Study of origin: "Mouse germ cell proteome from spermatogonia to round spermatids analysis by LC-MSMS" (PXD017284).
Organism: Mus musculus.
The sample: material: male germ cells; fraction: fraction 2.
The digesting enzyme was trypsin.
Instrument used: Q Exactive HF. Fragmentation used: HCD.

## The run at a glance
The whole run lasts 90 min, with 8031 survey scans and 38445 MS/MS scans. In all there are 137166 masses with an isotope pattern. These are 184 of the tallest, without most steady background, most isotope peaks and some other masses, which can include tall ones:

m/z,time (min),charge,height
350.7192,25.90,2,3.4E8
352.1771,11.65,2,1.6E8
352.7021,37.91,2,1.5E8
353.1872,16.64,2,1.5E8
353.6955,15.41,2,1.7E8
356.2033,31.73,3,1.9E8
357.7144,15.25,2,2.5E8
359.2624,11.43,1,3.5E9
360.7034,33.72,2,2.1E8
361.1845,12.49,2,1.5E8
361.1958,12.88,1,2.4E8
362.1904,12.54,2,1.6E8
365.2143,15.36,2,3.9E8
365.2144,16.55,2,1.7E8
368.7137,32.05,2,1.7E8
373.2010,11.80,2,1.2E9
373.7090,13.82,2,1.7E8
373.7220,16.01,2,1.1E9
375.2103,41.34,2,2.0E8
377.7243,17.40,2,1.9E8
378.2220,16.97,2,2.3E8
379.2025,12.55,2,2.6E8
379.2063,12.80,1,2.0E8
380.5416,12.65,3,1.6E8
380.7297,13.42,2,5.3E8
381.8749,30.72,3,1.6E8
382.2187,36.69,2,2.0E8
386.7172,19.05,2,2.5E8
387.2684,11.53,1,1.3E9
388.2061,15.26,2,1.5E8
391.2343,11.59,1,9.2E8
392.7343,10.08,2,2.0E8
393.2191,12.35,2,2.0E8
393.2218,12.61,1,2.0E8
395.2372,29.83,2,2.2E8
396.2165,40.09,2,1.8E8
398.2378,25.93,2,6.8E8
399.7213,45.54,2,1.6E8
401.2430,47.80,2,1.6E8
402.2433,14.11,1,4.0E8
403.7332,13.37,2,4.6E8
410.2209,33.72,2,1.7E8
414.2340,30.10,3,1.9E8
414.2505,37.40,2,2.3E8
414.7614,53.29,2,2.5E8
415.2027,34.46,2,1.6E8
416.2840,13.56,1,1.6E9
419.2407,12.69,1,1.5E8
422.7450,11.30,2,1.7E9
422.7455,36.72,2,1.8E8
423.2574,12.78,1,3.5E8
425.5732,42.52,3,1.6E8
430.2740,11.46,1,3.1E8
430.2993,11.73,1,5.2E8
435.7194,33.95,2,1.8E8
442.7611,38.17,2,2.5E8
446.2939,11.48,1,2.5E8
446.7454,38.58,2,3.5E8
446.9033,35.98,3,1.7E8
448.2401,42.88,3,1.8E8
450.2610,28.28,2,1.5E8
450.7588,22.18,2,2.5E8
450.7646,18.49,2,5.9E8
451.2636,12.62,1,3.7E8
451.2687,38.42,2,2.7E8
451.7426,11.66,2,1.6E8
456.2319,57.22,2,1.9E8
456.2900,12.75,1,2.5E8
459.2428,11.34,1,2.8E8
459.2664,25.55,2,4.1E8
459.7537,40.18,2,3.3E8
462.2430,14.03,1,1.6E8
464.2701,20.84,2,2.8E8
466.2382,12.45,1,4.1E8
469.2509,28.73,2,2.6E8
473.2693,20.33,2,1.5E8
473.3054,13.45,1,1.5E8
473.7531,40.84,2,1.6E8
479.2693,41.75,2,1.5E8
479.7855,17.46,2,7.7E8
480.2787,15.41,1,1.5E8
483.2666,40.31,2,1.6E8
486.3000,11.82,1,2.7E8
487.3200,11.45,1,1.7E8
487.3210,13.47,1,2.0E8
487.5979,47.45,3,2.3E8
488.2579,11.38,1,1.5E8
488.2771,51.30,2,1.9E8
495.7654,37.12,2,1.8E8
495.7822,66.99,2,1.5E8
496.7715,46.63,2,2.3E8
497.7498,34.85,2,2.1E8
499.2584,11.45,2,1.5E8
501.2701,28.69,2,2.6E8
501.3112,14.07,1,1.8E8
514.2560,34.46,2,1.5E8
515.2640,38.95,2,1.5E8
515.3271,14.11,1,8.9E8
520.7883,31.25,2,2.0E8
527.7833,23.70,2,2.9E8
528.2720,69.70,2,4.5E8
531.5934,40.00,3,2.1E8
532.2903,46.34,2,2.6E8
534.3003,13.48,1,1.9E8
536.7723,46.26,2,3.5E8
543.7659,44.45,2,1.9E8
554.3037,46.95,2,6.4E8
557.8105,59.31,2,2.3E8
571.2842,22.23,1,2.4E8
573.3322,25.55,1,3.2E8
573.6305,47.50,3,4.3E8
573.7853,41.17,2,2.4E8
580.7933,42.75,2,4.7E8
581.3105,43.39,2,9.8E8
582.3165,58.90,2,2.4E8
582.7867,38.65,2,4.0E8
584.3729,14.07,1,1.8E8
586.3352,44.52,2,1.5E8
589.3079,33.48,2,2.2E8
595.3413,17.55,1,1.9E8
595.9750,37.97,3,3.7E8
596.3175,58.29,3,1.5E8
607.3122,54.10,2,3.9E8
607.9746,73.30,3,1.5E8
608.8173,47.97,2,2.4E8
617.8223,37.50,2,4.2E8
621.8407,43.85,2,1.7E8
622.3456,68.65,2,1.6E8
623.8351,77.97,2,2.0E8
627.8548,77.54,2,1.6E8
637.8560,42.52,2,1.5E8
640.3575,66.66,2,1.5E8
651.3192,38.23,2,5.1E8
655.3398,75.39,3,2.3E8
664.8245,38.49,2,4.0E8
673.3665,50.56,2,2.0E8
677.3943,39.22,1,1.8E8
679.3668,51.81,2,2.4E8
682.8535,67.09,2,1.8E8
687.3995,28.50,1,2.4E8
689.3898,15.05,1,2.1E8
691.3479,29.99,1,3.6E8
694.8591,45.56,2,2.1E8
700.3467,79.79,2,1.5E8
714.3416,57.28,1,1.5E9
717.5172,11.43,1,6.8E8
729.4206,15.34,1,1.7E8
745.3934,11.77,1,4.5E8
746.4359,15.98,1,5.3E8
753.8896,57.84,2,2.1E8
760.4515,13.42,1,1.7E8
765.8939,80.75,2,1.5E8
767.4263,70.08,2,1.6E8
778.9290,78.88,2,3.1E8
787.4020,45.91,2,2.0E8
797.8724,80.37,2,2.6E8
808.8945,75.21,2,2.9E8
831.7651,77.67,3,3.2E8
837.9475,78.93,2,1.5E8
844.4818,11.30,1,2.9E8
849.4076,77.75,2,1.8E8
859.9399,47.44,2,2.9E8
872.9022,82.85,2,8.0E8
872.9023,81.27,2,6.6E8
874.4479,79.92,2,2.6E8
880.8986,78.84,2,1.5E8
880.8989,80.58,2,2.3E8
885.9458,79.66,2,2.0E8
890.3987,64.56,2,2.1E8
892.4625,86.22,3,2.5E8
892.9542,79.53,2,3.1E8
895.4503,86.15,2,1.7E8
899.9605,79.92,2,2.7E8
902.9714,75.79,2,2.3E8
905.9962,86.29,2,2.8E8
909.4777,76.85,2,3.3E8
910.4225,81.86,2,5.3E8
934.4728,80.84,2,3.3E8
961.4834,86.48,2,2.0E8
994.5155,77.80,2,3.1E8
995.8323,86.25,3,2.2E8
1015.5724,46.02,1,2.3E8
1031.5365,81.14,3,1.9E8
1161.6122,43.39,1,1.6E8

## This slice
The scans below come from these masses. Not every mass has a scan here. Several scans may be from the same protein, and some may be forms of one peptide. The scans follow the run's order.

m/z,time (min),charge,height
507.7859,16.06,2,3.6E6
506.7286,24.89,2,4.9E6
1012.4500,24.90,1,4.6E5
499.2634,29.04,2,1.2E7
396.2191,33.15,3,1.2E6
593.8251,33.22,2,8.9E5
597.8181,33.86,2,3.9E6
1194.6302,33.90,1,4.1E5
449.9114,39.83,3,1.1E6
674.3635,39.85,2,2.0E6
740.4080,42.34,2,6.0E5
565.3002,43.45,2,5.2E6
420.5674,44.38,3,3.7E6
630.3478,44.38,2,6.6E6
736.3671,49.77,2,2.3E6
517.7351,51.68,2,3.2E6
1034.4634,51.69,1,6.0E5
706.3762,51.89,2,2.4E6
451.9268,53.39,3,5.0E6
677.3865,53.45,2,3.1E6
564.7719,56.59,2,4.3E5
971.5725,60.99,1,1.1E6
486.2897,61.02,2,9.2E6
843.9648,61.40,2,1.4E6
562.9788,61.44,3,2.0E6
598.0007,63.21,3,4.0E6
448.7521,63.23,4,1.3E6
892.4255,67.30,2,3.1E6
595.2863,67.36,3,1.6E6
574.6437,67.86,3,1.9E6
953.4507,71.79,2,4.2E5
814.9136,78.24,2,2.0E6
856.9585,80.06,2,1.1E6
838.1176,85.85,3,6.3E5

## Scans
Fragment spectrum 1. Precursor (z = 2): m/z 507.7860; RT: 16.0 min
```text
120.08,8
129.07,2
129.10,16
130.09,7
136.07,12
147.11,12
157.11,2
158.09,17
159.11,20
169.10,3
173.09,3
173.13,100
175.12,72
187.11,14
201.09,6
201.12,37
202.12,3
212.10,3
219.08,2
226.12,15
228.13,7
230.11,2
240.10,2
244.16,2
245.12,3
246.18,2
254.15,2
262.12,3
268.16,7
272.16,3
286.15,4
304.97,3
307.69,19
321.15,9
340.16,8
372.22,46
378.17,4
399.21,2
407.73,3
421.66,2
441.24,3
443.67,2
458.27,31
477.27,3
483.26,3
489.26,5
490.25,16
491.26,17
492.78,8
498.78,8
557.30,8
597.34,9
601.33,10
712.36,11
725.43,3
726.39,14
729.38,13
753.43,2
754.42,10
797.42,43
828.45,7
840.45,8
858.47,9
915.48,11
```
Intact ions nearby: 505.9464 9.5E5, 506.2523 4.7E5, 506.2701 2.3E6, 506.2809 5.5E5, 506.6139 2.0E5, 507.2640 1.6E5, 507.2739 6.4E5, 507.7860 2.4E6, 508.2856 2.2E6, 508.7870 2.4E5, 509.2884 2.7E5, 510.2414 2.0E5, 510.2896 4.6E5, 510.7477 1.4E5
Ranked matches:
- SLAERPVSR	99%
Protein: Nucleolar pre-ribosomal-associated protein 1 (Urb1, Q571H0)
Labelled peaks: 173.13 [a2], 175.12 [y1], 797.42 [y7-NH3], 201.12 [b2], 458.27 [y4], 159.11 [VS-CO internal], 307.69 [y5^2], 158.09 [y1-NH3], 187.11 [VS internal], 726.39 [y6-NH3], 597.34 [y5-NH3], 557.30 [b5], 498.78 [prec-H2O^2], 840.45 [b8], 201.09 [AE internal], 286.15 [ER internal], 245.12 [y2-NH3], 441.24 [y4-NH3], 407.73 [y7^2], 173.09 [AE-CO internal], 272.16 [b3], 169.10 [VS-H2O internal], 254.15 [b3-H2O], 399.21 [y7-NH3^2], 244.16 [a3], 157.11 [y1-H2O]

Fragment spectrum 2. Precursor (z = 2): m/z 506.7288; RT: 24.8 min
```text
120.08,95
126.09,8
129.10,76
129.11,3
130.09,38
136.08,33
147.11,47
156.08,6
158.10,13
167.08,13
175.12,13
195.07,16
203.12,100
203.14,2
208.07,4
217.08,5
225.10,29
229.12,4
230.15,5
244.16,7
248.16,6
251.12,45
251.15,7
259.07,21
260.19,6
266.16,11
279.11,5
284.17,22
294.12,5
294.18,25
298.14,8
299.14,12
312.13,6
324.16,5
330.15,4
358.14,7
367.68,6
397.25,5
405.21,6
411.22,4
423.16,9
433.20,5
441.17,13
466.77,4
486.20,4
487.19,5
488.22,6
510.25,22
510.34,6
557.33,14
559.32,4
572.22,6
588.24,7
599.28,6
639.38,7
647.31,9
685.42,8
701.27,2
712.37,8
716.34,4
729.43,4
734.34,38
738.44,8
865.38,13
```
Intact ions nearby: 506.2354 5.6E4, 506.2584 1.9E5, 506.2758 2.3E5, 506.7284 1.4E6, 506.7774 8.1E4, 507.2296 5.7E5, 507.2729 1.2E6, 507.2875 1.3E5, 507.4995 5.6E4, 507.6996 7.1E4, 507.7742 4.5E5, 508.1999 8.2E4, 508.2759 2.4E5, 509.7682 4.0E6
Ranked matches:
- FMSHSEFK	99%
Protein: Stalled ribosome sensor GCN1 (Gcn1, E9PVA8)
Labelled peaks: 120.08 [immonium F], 129.10 [y1-H2O], 147.11 [y1], 251.12 [a2], 130.09 [y1-NH3], 734.34 [y6], 294.18 [y2], 510.25 [y4], 865.38 [y7], 441.17 [SHSE internal], 647.31 [y5], 405.21 [y3-H2O], 367.68 [y6^2], 312.13 [SHS internal], 433.20 [y7^2], 279.11 [b2], 324.16 [y5^2], 294.12 [SHS-H2O internal], 716.34 [y6-H2O], 701.27 [b6-H2O]

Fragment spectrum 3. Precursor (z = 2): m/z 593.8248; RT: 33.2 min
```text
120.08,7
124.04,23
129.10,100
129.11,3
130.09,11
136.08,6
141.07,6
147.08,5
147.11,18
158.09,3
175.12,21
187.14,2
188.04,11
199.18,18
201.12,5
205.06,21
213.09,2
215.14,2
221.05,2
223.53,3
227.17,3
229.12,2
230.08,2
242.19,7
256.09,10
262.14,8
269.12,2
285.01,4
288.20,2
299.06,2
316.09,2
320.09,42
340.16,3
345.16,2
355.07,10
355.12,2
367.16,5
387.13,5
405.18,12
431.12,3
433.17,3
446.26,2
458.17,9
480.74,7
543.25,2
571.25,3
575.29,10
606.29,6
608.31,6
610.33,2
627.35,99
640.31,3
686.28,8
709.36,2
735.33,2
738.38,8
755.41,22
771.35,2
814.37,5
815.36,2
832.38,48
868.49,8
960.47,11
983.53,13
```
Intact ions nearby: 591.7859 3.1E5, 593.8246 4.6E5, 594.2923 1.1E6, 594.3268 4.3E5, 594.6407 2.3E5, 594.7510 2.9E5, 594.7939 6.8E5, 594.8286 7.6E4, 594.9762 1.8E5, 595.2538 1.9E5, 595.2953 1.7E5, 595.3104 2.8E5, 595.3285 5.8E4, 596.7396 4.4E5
Ranked matches:
- LLKPEC(+57.02)ALDK	99%
Protein: Stalled ribosome sensor GCN1 (Gcn1, E9PVA8)
Labelled peaks: 129.10 [y1-H2O], 832.38 [y7], 147.11 [y1], 199.18 [a2], 960.47 [y8], 130.09 [y1-NH3], 458.17 [PEC(+57.02)A internal], 686.28 [PEC(+57.02)ALD internal], 262.14 [y2], 480.74 [y8^2], 606.29 [y5], 814.37 [y7-H2O], 387.13 [PEC(+57.02) internal], 571.25 [PEC(+57.02)AL internal], 227.17 [b2], 735.33 [y6], 345.16 [C(+57.02)AL internal], 446.26 [y4], 815.36 [y7-NH3]

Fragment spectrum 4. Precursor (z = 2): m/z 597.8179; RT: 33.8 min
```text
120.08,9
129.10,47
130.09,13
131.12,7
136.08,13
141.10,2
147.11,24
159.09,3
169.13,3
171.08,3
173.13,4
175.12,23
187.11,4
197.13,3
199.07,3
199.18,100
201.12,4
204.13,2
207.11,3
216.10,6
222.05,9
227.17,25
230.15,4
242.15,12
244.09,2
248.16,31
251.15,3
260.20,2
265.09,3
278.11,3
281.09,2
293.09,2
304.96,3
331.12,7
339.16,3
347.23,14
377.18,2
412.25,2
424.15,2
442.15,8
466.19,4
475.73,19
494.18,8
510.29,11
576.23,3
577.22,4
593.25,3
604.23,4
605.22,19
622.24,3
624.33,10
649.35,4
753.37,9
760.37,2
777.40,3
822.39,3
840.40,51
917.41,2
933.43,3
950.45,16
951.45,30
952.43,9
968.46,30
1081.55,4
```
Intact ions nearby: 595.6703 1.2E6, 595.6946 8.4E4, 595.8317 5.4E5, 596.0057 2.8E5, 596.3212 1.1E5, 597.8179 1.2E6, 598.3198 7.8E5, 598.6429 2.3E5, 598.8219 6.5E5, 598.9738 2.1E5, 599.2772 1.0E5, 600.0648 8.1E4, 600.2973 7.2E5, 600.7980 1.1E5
Ranked matches:
- LLQSENYVTK	99%
Protein: Calcium-binding protein 39-like (Cab39l, Q9DB16)
Labelled peaks: 199.18 [a2], 840.40 [y7], 129.10 [y1-H2O], 248.16 [y2], 951.45 [y8-NH3], 968.46 [y8], 227.17 [b2], 147.11 [y1], 475.73 [y8-H2O^2], 950.45 [y8-H2O], 347.23 [y3], 130.09 [y1-NH3], 136.08 [immonium Y], 242.15 [LQ internal], 510.29 [y4], 624.33 [y5], 753.37 [y6], 494.18 [SENY internal], 331.12 [SEN internal], 216.10 [QS internal], 230.15 [y2-H2O], 173.13 [VT-CO internal], 201.12 [VT internal], 1081.55 [y9], 822.39 [y7-H2O], 278.11 [NY internal], 377.18 [NYV internal], 244.09 [EN internal]

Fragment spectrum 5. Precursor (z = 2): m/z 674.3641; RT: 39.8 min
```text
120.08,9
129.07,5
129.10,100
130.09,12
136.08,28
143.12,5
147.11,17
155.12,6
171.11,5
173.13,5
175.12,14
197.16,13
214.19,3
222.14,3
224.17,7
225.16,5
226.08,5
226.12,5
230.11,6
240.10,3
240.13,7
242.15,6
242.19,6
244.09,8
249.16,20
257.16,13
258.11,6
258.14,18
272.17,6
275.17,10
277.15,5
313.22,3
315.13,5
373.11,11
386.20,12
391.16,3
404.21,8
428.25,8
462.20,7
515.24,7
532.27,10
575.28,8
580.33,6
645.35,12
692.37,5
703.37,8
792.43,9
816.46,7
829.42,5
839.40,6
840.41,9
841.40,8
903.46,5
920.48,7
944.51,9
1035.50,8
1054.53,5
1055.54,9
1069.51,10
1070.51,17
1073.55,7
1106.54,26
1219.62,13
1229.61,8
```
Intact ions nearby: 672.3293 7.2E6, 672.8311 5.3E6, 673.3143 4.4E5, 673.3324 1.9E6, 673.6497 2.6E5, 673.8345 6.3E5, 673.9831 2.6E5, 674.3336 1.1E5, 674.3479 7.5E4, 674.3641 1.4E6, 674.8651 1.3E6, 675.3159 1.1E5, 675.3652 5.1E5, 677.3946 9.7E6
Ranked matches:
- KLADQFLQEQK	99%
Protein: Protein GOLM2 (Golm2, Q6P2L7)
Labelled peaks: 129.10 [y1-H2O], 1106.54 [y9], 258.14 [y2-NH3], 147.11 [y1], 1219.62 [y10], 257.16 [y2-H2O], 645.35 [y5], 386.20 [y3-H2O], 130.09 [y1-NH3], 275.17 [y2], 532.27 [y4], 792.43 [y6], 1055.54 [b9-H2O], 944.51 [b8], 120.08 [immonium F], 703.37 [b6], 1035.50 [y8], 428.25 [b4], 404.21 [y3], 920.48 [y7], 515.24 [y4-NH3], 816.46 [b7], 462.20 [ADQF internal], 224.17 [b2-H2O], 1073.55 [b9], 242.19 [b2], 903.46 [y7-NH3], 315.13 [ADQ internal], 225.16 [b2-NH3], 313.22 [b3], 391.16 [DQF internal], 214.19 [a2]

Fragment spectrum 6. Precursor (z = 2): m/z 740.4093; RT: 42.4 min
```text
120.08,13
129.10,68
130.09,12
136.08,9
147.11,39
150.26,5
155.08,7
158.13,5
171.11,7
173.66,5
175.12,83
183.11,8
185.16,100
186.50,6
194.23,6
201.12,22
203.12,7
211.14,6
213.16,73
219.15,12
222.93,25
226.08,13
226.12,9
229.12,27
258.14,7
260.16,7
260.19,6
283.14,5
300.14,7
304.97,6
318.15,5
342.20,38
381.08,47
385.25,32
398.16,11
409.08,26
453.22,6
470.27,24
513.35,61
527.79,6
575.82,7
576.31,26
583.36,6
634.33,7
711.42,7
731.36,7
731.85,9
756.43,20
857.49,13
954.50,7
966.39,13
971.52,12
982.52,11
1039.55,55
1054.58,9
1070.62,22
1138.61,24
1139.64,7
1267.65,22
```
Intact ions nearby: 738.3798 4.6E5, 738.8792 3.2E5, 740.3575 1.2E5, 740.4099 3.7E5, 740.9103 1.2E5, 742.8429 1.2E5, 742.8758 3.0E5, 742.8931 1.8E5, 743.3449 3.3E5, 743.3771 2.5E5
Ranked matches:
- LVEVGGDVQLHSVK	99%
Protein: a variant or close relative of Galectin-7 (Lgals7, O54974)
Labelled peaks: 185.16 [a2], 213.16 [b2], 129.10 [y1-H2O], 1039.55 [y10], 147.11 [y1], 342.20 [b3], 470.27 [y4], 1138.61 [y11], 1267.65 [y12], 130.09 [y1-NH3], 982.52 [y9], 711.42 [y6], 634.33 [y12^2], 583.36 [y5]

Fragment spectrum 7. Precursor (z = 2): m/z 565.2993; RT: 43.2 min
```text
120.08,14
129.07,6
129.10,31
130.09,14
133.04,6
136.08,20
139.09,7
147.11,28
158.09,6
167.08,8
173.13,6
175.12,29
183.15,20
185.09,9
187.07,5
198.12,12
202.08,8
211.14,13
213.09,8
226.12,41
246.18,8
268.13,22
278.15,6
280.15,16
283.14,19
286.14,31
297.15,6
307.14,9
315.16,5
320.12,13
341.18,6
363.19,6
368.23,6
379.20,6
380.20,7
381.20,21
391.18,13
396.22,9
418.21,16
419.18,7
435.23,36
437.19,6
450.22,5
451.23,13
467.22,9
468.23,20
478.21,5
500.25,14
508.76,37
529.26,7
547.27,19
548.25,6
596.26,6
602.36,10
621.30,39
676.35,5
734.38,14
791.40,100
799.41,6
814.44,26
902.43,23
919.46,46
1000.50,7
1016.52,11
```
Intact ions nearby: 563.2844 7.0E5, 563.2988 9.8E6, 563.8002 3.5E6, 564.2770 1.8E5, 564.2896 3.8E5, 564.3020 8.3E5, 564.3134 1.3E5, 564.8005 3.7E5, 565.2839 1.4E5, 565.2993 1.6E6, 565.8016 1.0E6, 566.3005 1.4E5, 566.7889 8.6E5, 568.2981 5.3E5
Ranked matches:
- LPQGLGEPYR	99%
Protein: TSC22 domain family protein 4 (Tsc22d4, Q9EQN3)
Labelled peaks: 791.40 [y7], 919.46 [y8], 226.12 [PQ internal], 621.30 [y5], 508.76 [y9^2], 435.23 [y3], 175.12 [y1], 902.43 [y8-NH3], 183.15 [a2], 136.08 [immonium Y], 283.14 [PQG internal], 418.21 [y3-NH3], 734.38 [y6], 500.25 [y9-NH3^2], 451.23 [y8-H2O^2], 211.14 [b2], 198.12 [PQ-CO internal], 1016.52 [y9], 396.22 [b4], 379.20 [b4-NH3], 158.09 [y1-NH3], 368.23 [a4], 187.07 [GE internal]

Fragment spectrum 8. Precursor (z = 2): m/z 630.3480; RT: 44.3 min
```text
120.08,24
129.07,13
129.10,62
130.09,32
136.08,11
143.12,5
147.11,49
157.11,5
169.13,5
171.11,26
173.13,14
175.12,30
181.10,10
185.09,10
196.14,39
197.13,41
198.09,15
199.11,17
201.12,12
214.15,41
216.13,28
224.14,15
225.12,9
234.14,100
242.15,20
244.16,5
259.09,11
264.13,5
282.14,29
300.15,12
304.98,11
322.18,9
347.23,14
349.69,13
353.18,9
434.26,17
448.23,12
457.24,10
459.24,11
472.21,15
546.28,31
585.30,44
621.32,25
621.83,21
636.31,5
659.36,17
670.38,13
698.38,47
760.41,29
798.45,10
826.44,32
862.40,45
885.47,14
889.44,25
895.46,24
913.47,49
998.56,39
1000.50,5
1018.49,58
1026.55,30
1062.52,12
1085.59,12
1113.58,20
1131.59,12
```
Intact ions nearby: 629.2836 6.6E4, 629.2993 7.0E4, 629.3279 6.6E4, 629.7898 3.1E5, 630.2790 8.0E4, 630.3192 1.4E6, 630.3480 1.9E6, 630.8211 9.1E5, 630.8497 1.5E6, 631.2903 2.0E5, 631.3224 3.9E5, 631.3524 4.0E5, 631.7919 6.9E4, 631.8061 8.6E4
Ranked matches:
- RGEELLQSLSK	99%
Protein: Stalled ribosome sensor GCN1 (Gcn1, E9PVA8)
Labelled peaks: 234.14 [y2], 129.10 [y1-H2O], 147.11 [y1], 913.47 [b8], 698.38 [b6], 585.30 [b5], 998.56 [a9], 826.44 [b7], 130.09 [y1-NH3], 1026.55 [b9], 216.13 [y2-H2O], 895.46 [b8-H2O], 1113.58 [b10], 434.26 [y4], 472.21 [b4], 347.23 [y3], 885.47 [a8], 349.69 [b6^2], 670.38 [a6], 1085.59 [y10-H2O], 448.23 [b8-H2O^2], 798.45 [a7], 457.24 [b8^2]
Likely also present: QIEETLSHFR (2+, m/z 630.32): 175.12 [y1], 242.15 [b2], 322.18 [y2], 459.24 [y3], 546.28 [y4], 659.36 [y5], 760.41 [y6], 1018.49 [y8]

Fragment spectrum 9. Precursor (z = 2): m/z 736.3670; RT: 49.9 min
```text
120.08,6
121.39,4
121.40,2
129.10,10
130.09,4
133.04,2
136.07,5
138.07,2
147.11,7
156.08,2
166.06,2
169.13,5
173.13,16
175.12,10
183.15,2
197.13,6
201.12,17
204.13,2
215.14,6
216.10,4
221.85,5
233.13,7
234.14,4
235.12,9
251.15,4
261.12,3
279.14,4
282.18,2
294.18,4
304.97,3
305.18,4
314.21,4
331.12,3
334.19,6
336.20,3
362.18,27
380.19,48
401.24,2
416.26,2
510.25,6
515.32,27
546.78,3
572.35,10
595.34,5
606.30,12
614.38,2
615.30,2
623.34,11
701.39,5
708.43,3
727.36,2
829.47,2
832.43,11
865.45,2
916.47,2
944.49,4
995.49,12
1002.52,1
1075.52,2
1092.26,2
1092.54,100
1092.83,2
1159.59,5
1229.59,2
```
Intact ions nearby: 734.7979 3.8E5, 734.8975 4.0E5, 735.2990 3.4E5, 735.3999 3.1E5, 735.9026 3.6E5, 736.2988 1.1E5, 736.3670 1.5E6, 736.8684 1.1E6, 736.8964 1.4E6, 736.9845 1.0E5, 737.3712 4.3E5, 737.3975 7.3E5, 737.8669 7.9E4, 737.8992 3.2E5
Ranked matches:
- ELHPYMEGVQIR	99%
Protein: Nucleolar pre-ribosomal-associated protein 1 (Urb1, Q571H0)
Labelled peaks: 1092.54 [y9], 380.19 [b3], 362.18 [b3-H2O], 995.49 [y8], 606.30 [y10-H2O^2], 832.43 [y7], 572.35 [y5], 175.12 [y1], 235.12 [HP internal], 233.13 [PY-CO internal], 215.14 [a2], 136.07 [immonium Y], 701.39 [y6], 251.15 [LH internal], 261.12 [PY internal], 546.78 [y9^2], 615.30 [y10^2], 727.36 [prec-H2O^2], 1075.52 [y9-NH3], 416.26 [y3]
Likely also present: SLISQDSQVPLASK (2+, m/z 736.90): 147.11 [y1], 201.12 [b2], 234.14 [y2], 305.18 [y3], 314.21 [b3], 401.24 [b4], 515.32 [y5], 614.38 [y6], 829.47 [y8], 1159.59 [y11]

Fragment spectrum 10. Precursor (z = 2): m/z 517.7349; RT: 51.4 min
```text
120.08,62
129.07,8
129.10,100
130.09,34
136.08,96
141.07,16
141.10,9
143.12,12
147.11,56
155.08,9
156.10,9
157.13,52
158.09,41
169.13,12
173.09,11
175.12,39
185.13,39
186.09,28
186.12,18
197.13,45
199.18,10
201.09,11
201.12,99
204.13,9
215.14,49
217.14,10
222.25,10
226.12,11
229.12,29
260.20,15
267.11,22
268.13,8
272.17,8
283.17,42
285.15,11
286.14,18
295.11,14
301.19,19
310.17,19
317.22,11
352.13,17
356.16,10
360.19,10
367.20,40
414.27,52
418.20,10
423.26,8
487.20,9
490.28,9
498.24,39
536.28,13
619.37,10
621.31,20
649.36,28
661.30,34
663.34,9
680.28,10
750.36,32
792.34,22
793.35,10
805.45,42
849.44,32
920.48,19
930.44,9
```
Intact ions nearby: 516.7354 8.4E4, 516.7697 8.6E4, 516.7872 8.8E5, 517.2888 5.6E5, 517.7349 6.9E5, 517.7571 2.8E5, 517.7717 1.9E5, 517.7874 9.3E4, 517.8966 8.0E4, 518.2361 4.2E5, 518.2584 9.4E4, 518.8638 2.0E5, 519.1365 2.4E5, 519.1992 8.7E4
Ranked matches:
- ELMYMGYK	99%
Protein: Decapping and exoribonuclease protein (Dxo, O70348)
Labelled peaks: 129.10 [y1-H2O], 136.08 [immonium Y], 147.11 [y1], 215.14 [a2], 367.20 [y3], 498.24 [y4], 130.09 [y1-NH3], 661.30 [y5], 792.34 [y6], 310.17 [y2], 352.13 [YMG internal], 356.16 [b3-H2O]
Likely also present: DIGVITPYR (2+, m/z 517.28): 175.12 [y1], 229.12 [b2], 286.14 [b3], 536.28 [y4], 649.36 [y5], 805.45 [y7]

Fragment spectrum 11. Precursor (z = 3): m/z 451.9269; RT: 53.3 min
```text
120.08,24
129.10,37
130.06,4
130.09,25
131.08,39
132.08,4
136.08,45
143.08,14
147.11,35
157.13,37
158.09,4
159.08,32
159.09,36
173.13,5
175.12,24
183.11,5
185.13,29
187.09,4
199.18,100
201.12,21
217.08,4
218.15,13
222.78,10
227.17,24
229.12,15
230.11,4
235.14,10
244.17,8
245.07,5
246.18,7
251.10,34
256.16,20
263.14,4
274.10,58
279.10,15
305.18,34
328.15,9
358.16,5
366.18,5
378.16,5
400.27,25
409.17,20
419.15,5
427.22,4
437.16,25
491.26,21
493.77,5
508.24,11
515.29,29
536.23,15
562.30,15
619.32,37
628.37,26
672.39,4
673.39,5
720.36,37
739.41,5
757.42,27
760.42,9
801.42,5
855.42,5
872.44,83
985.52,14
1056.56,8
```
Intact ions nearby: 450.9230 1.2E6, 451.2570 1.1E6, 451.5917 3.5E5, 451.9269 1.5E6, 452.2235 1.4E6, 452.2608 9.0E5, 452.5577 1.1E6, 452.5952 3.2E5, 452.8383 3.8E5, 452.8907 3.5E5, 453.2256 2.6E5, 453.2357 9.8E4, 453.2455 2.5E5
Ranked matches:
- LLAAIDEIDRPK	99%
Protein: Syndetin (Vps50, Q8CI71)
Labelled peaks: 199.18 [a2], 872.44 [y7], 129.10 [y1-H2O], 147.11 [y1], 515.29 [y4], 757.42 [y6], 628.37 [y5], 400.27 [y3], 130.09 [y1-NH3], 227.17 [b2], 256.16 [LAA internal], 985.52 [y8], 1056.56 [y9], 244.17 [y2], 739.41 [y6-H2O], 358.16 [IDE internal], 855.42 [y7-NH3]
Likely also present: SADYVVTGAWSAK (3+, m/z 452.22): 159.08 [b2], 218.15 [y2], 274.10 [b3], 305.18 [y3], 437.16 [b4], 536.23 [b5], 619.32 [y6], 720.36 [y7]

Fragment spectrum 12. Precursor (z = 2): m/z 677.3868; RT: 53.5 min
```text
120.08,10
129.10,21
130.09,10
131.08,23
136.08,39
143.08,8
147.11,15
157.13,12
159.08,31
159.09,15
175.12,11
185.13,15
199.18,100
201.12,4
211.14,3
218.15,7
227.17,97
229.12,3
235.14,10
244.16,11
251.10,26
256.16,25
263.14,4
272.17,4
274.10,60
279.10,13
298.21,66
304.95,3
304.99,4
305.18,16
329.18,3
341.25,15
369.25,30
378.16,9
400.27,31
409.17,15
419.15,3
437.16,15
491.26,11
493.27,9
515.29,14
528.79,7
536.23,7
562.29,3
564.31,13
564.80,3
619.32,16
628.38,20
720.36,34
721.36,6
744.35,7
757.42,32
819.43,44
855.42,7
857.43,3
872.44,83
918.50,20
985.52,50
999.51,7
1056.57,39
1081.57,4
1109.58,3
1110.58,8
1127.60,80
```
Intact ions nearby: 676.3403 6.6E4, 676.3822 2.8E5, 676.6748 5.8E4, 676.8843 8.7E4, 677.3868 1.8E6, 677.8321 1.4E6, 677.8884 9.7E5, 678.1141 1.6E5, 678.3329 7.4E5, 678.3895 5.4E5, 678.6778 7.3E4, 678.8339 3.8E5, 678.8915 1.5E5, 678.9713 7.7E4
The same neutral mass as scan 11, at another charge and at about the same time. Shared peaks include scan 11's y2, y3, y4, y5, y6, y7, y8 and y9.
Ranked matches:
- LLAAIDEIDRPK	99%
Protein: Syndetin (Vps50, Q8CI71)
Labelled peaks: 199.18 [a2], 227.17 [b2], 872.44 [y7], 1127.60 [y10], 298.21 [b3], 985.52 [y8], 1056.57 [y9], 757.42 [y6], 400.27 [y3], 369.25 [b4], 256.16 [LAA internal], 129.10 [y1-H2O], 628.38 [y5], 341.25 [a4], 185.13 [LA internal], 147.11 [y1], 515.29 [y4], 564.31 [y10^2], 157.13 [LA-CO internal], 244.16 [y2], 130.09 [y1-NH3], 493.27 [y8^2], 1110.58 [y10-NH3], 143.08 [AA internal], 528.79 [y9^2], 855.42 [y7-NH3], 201.12 [ID-CO internal], 229.12 [ID internal]
Likely also present: SADYVVTGAWSAK (2+, m/z 677.83): 159.08 [b2], 218.15 [y2], 274.10 [b3], 305.18 [y3], 437.16 [b4], 491.26 [y4], 536.23 [b5], 562.29 [y5], 619.32 [y6], 720.36 [y7], 819.43 [y8], 918.50 [y9], 1081.57 [y10]

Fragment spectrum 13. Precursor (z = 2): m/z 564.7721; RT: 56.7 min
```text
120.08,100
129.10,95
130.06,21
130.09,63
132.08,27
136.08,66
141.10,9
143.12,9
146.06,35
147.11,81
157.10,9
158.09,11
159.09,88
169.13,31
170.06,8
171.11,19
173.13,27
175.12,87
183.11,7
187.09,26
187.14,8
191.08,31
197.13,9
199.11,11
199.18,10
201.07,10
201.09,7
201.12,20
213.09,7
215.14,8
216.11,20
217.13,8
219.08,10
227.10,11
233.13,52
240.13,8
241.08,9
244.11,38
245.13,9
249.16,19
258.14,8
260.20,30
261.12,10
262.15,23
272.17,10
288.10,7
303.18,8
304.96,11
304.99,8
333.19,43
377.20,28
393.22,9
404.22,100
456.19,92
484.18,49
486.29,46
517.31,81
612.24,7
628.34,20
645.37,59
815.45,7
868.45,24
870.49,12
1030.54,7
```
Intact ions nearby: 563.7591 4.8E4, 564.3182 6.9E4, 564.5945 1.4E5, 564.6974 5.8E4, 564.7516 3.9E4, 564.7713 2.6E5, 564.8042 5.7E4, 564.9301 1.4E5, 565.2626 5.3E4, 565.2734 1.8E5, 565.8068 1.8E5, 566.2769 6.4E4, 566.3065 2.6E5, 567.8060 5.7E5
Ranked matches:
- (-17.03)-QEGWQLAASR	99%
Protein: Decapping and exoribonuclease protein (Dxo, O70348)
Labelled peaks: 404.22 [y4], 456.19 [a4], 159.09 [immonium W], 175.12 [y1], 517.31 [y5], 645.37 [y6], 484.18 [b4], 333.19 [y3], 262.15 [y2], 628.34 [y6-NH3], 158.09 [y1-NH3], 245.13 [y2-NH3], 241.08 [b2], 213.09 [a2], 612.24 [b5]

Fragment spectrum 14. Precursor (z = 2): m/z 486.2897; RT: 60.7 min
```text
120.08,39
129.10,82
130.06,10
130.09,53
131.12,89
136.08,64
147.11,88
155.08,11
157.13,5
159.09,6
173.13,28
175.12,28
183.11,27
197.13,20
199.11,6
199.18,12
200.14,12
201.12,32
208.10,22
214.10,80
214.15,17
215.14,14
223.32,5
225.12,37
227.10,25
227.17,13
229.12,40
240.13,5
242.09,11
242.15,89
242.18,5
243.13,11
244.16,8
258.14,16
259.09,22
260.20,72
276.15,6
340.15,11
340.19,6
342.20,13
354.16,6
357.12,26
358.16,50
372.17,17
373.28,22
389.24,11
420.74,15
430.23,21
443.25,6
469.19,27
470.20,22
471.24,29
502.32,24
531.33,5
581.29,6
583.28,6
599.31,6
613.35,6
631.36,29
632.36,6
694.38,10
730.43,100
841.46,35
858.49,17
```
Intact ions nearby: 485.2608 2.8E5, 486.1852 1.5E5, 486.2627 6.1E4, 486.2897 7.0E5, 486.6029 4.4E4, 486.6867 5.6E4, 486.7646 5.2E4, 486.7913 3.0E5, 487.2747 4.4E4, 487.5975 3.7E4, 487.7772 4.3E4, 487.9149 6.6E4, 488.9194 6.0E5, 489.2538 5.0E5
Ranked matches:
- LQVEELLK	95%
Protein: Nucleolar protein 6 (Nol6, Q8R5K4) (or a close relative)
Labelled peaks: 730.43 [y6], 242.15 [b2], 147.11 [y1], 129.10 [y1-H2O], 260.20 [y2], 130.09 [y1-NH3], 358.16 [VEE internal], 225.12 [b2-NH3], 841.46 [y7-NH3], 471.24 [VEEL internal], 631.36 [y5], 502.32 [y4], 373.28 [y3], 858.49 [y7], 214.15 [a2], 372.17 [EEL internal], 420.74 [y7-H2O^2], 340.15 [VEE-H2O internal], 599.31 [b5], 613.35 [y5-H2O], 354.16 [EEL-H2O internal], 581.29 [b5-H2O]

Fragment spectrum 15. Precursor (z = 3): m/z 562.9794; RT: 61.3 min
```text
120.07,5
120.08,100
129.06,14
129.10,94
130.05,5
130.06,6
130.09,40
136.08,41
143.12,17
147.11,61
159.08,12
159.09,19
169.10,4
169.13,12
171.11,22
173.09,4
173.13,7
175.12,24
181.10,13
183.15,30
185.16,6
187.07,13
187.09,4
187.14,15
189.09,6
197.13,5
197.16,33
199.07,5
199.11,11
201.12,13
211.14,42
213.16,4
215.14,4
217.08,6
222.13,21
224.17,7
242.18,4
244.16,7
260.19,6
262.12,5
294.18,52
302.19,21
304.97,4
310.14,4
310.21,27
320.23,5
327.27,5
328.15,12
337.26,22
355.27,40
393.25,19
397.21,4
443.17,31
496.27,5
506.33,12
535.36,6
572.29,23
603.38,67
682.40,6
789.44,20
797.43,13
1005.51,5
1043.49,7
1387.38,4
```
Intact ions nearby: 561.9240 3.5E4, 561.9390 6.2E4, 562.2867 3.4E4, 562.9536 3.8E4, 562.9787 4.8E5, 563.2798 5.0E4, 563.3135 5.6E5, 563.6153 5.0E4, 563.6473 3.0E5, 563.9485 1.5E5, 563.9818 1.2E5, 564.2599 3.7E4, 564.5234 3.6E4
Ranked matches:
- KLLPTEDTGEPLVFK	99%
Protein: Nucleolar pre-ribosomal-associated protein 1 (Urb1, Q571H0)
Labelled peaks: 120.08 [immonium F], 129.10 [y1-H2O], 603.38 [y5], 147.11 [y1], 294.18 [y2], 211.14 [LP internal], 130.09 [y1-NH3], 355.27 [b3], 443.17 [PTED internal], 183.15 [LP-CO internal], 310.21 [PLV internal], 171.11 [PT-CO internal], 337.26 [b3-H2O], 302.19 [y5^2], 789.44 [y7], 393.25 [y3], 797.43 [b7], 181.10 [PT-H2O internal], 187.07 [GE internal], 506.33 [y4], 159.08 [TG internal], 328.15 [PTE internal], 169.13 [b3-H2O^2], 199.11 [PT internal], 224.17 [b2-H2O], 189.09 [DT-CO internal], 217.08 [DT internal], 535.36 [b5-H2O], 682.40 [b6], 185.16 [LV-CO internal], 327.27 [a3], 199.07 [DT-H2O internal], 1005.51 [y9], 197.13 [y3^2], 213.16 [LV internal], 242.18 [b2], 397.21 [GEPL internal], 310.14 [PTE-H2O internal]

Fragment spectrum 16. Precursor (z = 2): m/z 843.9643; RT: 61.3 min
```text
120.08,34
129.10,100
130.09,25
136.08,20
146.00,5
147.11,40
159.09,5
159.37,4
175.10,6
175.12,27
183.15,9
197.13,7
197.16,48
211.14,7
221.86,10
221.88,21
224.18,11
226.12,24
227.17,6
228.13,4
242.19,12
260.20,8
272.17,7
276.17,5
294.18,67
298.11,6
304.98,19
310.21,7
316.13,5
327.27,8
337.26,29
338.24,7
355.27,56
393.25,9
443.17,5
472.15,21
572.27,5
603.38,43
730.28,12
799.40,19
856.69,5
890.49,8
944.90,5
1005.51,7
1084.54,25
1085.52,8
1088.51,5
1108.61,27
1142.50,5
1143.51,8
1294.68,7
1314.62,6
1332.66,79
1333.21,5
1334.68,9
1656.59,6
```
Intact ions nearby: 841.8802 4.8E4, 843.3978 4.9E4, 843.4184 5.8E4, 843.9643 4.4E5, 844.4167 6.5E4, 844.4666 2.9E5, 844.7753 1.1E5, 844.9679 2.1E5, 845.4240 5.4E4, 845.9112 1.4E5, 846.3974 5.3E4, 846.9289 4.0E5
The same neutral mass as scan 15, at another charge and at about the same time. The peaks in common include that scan's b2, b3, y1, y2, y3 and y5.
Ranked matches:
- KLLPTEDTGEPLVFK	99%
Protein: Nucleolar pre-ribosomal-associated protein 1 (Urb1, Q571H0)
Labelled peaks: 129.10 [y1-H2O], 1332.66 [y12], 294.18 [y2], 355.27 [b3], 603.38 [y5], 147.11 [y1], 120.08 [immonium F], 337.26 [b3-H2O], 1084.54 [b10], 130.09 [y1-NH3], 242.19 [b2], 224.18 [b2-H2O], 183.15 [LP-CO internal], 393.25 [y3], 327.27 [a3], 890.49 [y8], 310.21 [PLV internal], 211.14 [LP internal], 1294.68 [b12], 338.24 [b3-NH3], 227.17 [LL internal], 276.17 [y2-H2O]

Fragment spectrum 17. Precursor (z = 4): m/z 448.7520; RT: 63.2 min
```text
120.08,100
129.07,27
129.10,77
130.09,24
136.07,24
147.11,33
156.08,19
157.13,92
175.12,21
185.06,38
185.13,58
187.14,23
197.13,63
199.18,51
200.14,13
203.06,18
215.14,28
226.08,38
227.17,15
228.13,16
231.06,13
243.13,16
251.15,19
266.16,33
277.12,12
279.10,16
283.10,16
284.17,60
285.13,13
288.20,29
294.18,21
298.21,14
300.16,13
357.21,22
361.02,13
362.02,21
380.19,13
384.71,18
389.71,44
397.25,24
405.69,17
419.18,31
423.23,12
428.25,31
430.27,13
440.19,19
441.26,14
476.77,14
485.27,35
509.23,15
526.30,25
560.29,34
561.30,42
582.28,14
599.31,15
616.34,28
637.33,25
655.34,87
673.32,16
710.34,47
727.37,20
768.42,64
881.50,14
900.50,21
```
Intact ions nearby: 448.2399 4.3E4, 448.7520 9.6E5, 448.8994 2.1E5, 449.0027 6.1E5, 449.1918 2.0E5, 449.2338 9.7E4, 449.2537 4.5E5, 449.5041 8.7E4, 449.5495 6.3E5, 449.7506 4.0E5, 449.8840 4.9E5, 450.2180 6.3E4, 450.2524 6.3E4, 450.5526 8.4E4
Ranked matches:
- KLDAGNQLALIEELHK	99%
Protein: Stalled ribosome sensor GCN1 (Gcn1, E9PVA8)
Labelled peaks: 655.34 [y5], 129.10 [y1-H2O], 768.42 [y6], 284.17 [y2], 710.34 [b7-NH3], 485.27 [b5], 266.16 [y2-H2O], 147.11 [y1], 428.25 [b4], 526.30 [y4], 637.33 [y5-H2O], 397.25 [y3], 130.09 [y1-NH3], 357.21 [b3], 727.37 [b7], 384.71 [y6^2], 599.31 [b6], 509.23 [EELH internal], 441.26 [y7^2], 476.77 [y8^2], 298.21 [LAL internal], 881.50 [y7], 380.19 [ELH internal], 300.16 [b6^2]

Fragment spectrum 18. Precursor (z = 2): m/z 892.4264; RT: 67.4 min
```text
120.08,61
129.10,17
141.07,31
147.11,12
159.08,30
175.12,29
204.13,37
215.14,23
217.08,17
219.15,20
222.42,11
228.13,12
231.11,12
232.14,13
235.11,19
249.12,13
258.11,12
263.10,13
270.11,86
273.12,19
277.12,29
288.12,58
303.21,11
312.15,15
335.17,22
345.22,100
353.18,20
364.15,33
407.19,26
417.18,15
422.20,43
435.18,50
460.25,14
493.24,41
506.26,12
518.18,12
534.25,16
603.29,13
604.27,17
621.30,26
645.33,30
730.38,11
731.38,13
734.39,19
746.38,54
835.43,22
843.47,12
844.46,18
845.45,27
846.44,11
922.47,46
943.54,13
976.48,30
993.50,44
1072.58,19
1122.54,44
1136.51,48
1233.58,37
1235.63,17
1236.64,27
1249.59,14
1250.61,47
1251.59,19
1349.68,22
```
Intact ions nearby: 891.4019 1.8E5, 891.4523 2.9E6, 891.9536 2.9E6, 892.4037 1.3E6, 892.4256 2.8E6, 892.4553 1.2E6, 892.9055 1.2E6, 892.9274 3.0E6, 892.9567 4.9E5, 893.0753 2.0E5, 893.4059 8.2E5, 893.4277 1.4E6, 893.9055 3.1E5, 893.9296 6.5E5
Ranked matches:
- ASEFVQEASTLQASMGK	99%
Protein: Nucleolar pre-ribosomal-associated protein 1 (Urb1, Q571H0)
Labelled peaks: 270.11 [b3-H2O], 120.08 [immonium F], 288.12 [b3], 435.18 [b4], 1250.61 [y12], 922.47 [y9], 993.50 [y10], 1122.54 [y11], 422.20 [y4], 493.24 [y5], 204.13 [y2], 1233.58 [y12-NH3], 364.15 [SEF internal], 141.07 [b2-H2O], 159.08 [b2], 976.48 [y10-NH3], 277.12 [EF internal], 407.19 [a4], 621.30 [y6], 215.14 [TL internal], 1349.68 [y13], 835.43 [y8], 335.17 [y3], 734.39 [y7], 604.27 [y6-NH3], 217.08 [SE internal], 129.10 [y1-H2O], 534.25 [b5], 417.18 [b4-H2O], 249.12 [EF-CO internal], 603.29 [y6-H2O], 228.13 [VQ internal], 258.11 [QE internal], 147.11 [y1], 506.26 [a5]

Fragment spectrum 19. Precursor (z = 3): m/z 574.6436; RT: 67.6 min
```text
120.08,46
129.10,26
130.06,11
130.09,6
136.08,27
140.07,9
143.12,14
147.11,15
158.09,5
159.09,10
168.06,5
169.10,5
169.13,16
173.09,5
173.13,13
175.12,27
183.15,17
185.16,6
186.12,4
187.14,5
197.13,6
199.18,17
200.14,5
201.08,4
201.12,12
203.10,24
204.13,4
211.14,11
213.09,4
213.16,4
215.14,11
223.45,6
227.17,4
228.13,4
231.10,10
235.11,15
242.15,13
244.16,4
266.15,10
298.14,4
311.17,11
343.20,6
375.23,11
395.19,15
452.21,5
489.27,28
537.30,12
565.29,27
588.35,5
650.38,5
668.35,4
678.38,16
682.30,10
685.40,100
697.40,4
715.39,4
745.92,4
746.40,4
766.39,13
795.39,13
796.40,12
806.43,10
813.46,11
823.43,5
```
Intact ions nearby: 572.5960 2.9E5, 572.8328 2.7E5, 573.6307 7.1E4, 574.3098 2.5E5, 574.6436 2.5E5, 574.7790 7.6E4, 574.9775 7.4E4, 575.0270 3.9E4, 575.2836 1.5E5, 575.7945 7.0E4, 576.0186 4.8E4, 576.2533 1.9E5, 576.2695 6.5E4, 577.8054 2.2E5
Ranked matches:
- TEPPAEGLLQPVNLSR at M+1	99%
Protein: Nucleolar protein 6 (Nol6, Q8R5K4)
Labelled peaks: 685.40 [y6], 489.27 [y4], 565.29 [PPAEGL internal], 175.12 [y1], 203.10 [a2], 395.19 [EPPA internal], 795.39 [b8], 311.17 [PVN internal], 813.46 [y7], 375.23 [y3], 266.15 [PPA internal], 682.30 [b7], 231.10 [b2], 343.20 [y6^2], 158.09 [y1-NH3], 588.35 [y5], 298.14 [PAE internal], 213.09 [b2-H2O], 697.40 [y13^2], 745.92 [y14^2]

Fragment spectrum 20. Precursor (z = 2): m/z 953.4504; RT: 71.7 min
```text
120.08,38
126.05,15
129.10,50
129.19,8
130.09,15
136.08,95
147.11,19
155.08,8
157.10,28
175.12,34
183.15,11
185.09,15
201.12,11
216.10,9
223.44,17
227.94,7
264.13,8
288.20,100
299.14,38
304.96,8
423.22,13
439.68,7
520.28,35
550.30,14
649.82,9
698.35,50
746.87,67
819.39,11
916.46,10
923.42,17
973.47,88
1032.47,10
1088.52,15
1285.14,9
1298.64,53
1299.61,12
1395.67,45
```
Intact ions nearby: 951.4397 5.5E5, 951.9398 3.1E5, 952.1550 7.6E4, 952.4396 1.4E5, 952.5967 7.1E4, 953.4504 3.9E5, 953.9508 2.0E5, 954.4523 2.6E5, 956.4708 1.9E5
Ranked matches:
- YYSPPPIN(+0.98)GPGPDFDLR	98%
Protein: Decapping and exoribonuclease protein (Dxo, O70348)
Labelled peaks: 288.20 [y2], 136.08 [immonium Y], 973.47 [y9], 746.87 [y14^2], 1298.64 [y12], 698.35 [y13^2], 1395.67 [y13], 299.14 [a2], 120.08 [immonium F], 520.28 [PPPIN(+0.98) internal], 175.12 [y1], 157.10 [SP-CO internal], 185.09 [SP internal], 550.30 [y4], 423.22 [PPIN(+0.98) internal], 819.39 [y7], 916.46 [y8], 649.82 [y12^2], 155.08 [GP internal]

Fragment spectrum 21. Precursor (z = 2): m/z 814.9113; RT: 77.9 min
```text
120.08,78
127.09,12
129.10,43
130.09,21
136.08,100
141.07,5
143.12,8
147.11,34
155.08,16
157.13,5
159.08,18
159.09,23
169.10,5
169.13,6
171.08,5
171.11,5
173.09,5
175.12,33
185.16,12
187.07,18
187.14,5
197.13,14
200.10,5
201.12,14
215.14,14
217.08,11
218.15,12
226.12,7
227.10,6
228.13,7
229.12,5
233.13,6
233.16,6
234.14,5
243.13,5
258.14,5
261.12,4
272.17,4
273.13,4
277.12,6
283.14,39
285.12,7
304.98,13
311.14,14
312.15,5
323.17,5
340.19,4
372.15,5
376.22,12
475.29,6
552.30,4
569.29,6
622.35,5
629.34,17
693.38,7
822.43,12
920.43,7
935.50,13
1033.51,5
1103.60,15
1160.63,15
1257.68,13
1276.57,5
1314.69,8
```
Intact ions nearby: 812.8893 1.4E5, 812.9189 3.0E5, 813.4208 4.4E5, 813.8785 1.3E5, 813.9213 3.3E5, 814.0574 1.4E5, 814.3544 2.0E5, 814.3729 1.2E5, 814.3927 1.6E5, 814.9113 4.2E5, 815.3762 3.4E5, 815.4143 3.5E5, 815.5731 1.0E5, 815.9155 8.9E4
Ranked matches:
- DAQGPGPALEAFVSAAK	99%
Protein: Nucleolar pre-ribosomal-associated protein 1 (Urb1, Q571H0)
Labelled peaks: 120.08 [immonium F], 129.10 [y1-H2O], 147.11 [y1], 130.09 [y1-NH3], 159.08 [a2], 187.07 [b2], 629.34 [y13^2], 1103.60 [y11], 1160.63 [y12], 201.12 [y2-NH3], 935.50 [y9], 1257.68 [y13], 376.22 [y4], 822.43 [y8], 218.15 [y2], 1314.69 [y14], 226.12 [GPA internal], 693.38 [y7], 475.29 [y5], 622.35 [y6], 372.15 [b4], 258.14 [VSA internal], 323.17 [PGPA internal], 552.30 [y11^2]

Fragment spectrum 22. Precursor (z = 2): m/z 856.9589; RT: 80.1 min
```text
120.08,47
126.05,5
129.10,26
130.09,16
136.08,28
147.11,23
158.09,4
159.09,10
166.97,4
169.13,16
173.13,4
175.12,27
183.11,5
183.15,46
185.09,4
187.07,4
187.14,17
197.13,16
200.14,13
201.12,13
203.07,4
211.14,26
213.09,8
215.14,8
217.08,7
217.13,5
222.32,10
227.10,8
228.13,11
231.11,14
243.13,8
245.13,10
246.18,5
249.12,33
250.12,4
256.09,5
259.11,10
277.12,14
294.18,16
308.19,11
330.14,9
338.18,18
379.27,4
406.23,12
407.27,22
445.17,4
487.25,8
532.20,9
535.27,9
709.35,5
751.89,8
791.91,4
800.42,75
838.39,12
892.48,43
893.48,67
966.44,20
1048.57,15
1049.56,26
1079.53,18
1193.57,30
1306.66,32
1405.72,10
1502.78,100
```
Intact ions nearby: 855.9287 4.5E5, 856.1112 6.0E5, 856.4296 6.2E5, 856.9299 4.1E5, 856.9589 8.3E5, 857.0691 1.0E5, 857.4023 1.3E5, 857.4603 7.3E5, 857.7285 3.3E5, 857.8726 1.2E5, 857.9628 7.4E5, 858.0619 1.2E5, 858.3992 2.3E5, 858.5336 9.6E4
Ranked matches:
- LPPVLNLQELEEYR	99%
Protein: Syndetin (Vps50, Q8CI71)
Labelled peaks: 1502.78 [y12], 800.42 [y13^2], 183.15 [a2], 1306.66 [y10], 1193.57 [y9], 136.08 [immonium Y], 175.12 [y1], 211.14 [b2], 407.27 [b4], 966.44 [y7], 338.18 [y2], 1079.53 [y8], 197.13 [PV internal], 294.18 [PPV internal], 169.13 [PV-CO internal], 200.14 [LN-CO internal], 838.39 [y6], 308.19 [b3], 228.13 [LN internal], 1405.72 [y11], 215.14 [EL-CO internal], 243.13 [EL internal], 751.89 [y12^2], 709.35 [y5], 379.27 [a4], 158.09 [y1-NH3], 791.91 [y13-NH3^2]

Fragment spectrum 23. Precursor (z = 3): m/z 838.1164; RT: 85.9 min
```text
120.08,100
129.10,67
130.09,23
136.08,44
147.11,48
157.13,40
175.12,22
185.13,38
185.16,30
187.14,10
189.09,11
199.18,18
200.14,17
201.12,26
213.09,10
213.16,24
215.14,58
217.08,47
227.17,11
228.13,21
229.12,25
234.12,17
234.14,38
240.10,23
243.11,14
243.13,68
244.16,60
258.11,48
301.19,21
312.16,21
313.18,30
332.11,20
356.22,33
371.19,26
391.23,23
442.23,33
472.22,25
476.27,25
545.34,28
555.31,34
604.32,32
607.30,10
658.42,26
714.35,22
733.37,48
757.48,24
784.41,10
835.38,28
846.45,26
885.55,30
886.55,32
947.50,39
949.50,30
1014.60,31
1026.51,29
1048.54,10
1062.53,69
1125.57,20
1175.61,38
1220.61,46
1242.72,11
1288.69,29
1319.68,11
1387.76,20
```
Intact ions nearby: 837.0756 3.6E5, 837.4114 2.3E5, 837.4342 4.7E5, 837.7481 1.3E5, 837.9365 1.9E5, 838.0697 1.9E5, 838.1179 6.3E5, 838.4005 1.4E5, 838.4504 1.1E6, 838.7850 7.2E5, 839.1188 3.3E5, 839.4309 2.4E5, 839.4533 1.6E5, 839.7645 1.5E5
Ranked matches:
- ALQELTQNQVVLLDTLEQEISK	99%
Protein: Biogenesis of lysosome-related organelles complex 1 subunit 6 (Bloc1s6, Q9R0C0)
Labelled peaks: 1062.53 [y9], 129.10 [y1-H2O], 147.11 [y1], 733.37 [y6], 157.13 [a2], 947.50 [y8], 1175.61 [y10], 234.14 [y2], 185.13 [b2], 555.31 [b5], 442.23 [b4], 604.32 [y5], 313.18 [b3], 1288.69 [y11], 1026.51 [b9], 371.19 [LQE internal], 846.45 [y7], 476.27 [y4], 130.09 [y1-NH3], 1125.57 [b10], 1387.76 [y12], 784.41 [b7]

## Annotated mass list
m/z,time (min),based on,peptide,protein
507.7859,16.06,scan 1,SLAERPVSR,Urb1
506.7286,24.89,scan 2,FMSHSEFK,Gcn1
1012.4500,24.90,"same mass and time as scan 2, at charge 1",FMSHSEFK,Gcn1
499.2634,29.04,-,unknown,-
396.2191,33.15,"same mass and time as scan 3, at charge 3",LLKPEC(+57.02)ALDK,Gcn1
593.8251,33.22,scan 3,LLKPEC(+57.02)ALDK,Gcn1
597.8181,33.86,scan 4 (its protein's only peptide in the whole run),LLQSENYVTK,Cab39l (rests on one peptide)
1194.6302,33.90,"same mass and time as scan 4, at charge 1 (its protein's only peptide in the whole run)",LLQSENYVTK,Cab39l (rests on one peptide)
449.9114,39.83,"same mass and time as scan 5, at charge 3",KLADQFLQEQK,Golm2
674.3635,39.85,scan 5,KLADQFLQEQK,Golm2
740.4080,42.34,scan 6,LVEVGGDVQLHSVK,a variant or close relative of Lgals7
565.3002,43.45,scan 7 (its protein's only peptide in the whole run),LPQGLGEPYR,Tsc22d4 (rests on one peptide)
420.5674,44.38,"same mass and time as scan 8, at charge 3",RGEELLQSLSK,Gcn1
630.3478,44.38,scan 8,RGEELLQSLSK,Gcn1
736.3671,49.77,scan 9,ELHPYMEGVQIR,Urb1
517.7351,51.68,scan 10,ELMYMGYK,Dxo
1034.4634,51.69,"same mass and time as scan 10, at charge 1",ELMYMGYK,Dxo
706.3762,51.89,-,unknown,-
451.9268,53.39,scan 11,LLAAIDEIDRPK,Vps50
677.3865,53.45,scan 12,LLAAIDEIDRPK,Vps50
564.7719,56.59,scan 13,(-17.03)-QEGWQLAASR,Dxo
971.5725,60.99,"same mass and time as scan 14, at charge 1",LQVEELLK,Nol6 (or a close relative)
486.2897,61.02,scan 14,LQVEELLK,Nol6 (or a close relative)
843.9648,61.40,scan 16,KLLPTEDTGEPLVFK,Urb1
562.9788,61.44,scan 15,KLLPTEDTGEPLVFK,Urb1
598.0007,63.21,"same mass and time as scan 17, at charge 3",KLDAGNQLALIEELHK,Gcn1
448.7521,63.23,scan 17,KLDAGNQLALIEELHK,Gcn1
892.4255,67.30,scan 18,ASEFVQEASTLQASMGK,Urb1
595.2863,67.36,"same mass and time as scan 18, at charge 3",ASEFVQEASTLQASMGK,Urb1
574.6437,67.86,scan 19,TEPPAEGLLQPVNLSR at M+1,Nol6
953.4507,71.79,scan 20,YYSPPPIN(+0.98)GPGPDFDLR,Dxo
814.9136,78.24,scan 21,DAQGPGPALEAFVSAAK,Urb1
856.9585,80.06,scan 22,LPPVLNLQELEEYR,Vps50
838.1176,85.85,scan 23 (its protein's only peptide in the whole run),ALQELTQNQVVLLDTLEQEISK,Bloc1s6 (rests on one peptide)

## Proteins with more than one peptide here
- Scans 1, 9, 15, 16, 18 and 21: 5 peptides of Nucleolar pre-ribosomal-associated protein 1 (Urb1, Q571H0). These scans cover residues 41-57, 718-734, 1108-1119, 1611-1625 and 2106-2114 of its 2274 residues.
- Scans 2, 3, 8 and 17: 4 peptides of Stalled ribosome sensor GCN1 (Gcn1, E9PVA8). These scans cover residues 252-259, 927-936, 2222-2237 and 2624-2634 of its 2671 residues.
- Scans 10, 13 and 20: 3 peptides of Decapping and exoribonuclease protein (Dxo, O70348). These scans cover residues 69-85, 146-155 and 183-190 of its 397 residues.
- Scans 11, 12 and 22: 2 peptides of Syndetin (Vps50, Q8CI71). These scans cover residues 77-90 and 952-963 of its 964 residues.
- Scans 14 and 19: 2 peptides of Nucleolar protein 6 (Nol6, Q8R5K4). These scans cover residues 51-66 and 95-102 of its 1152 residues. 1 of the peptides could also come from a close relative.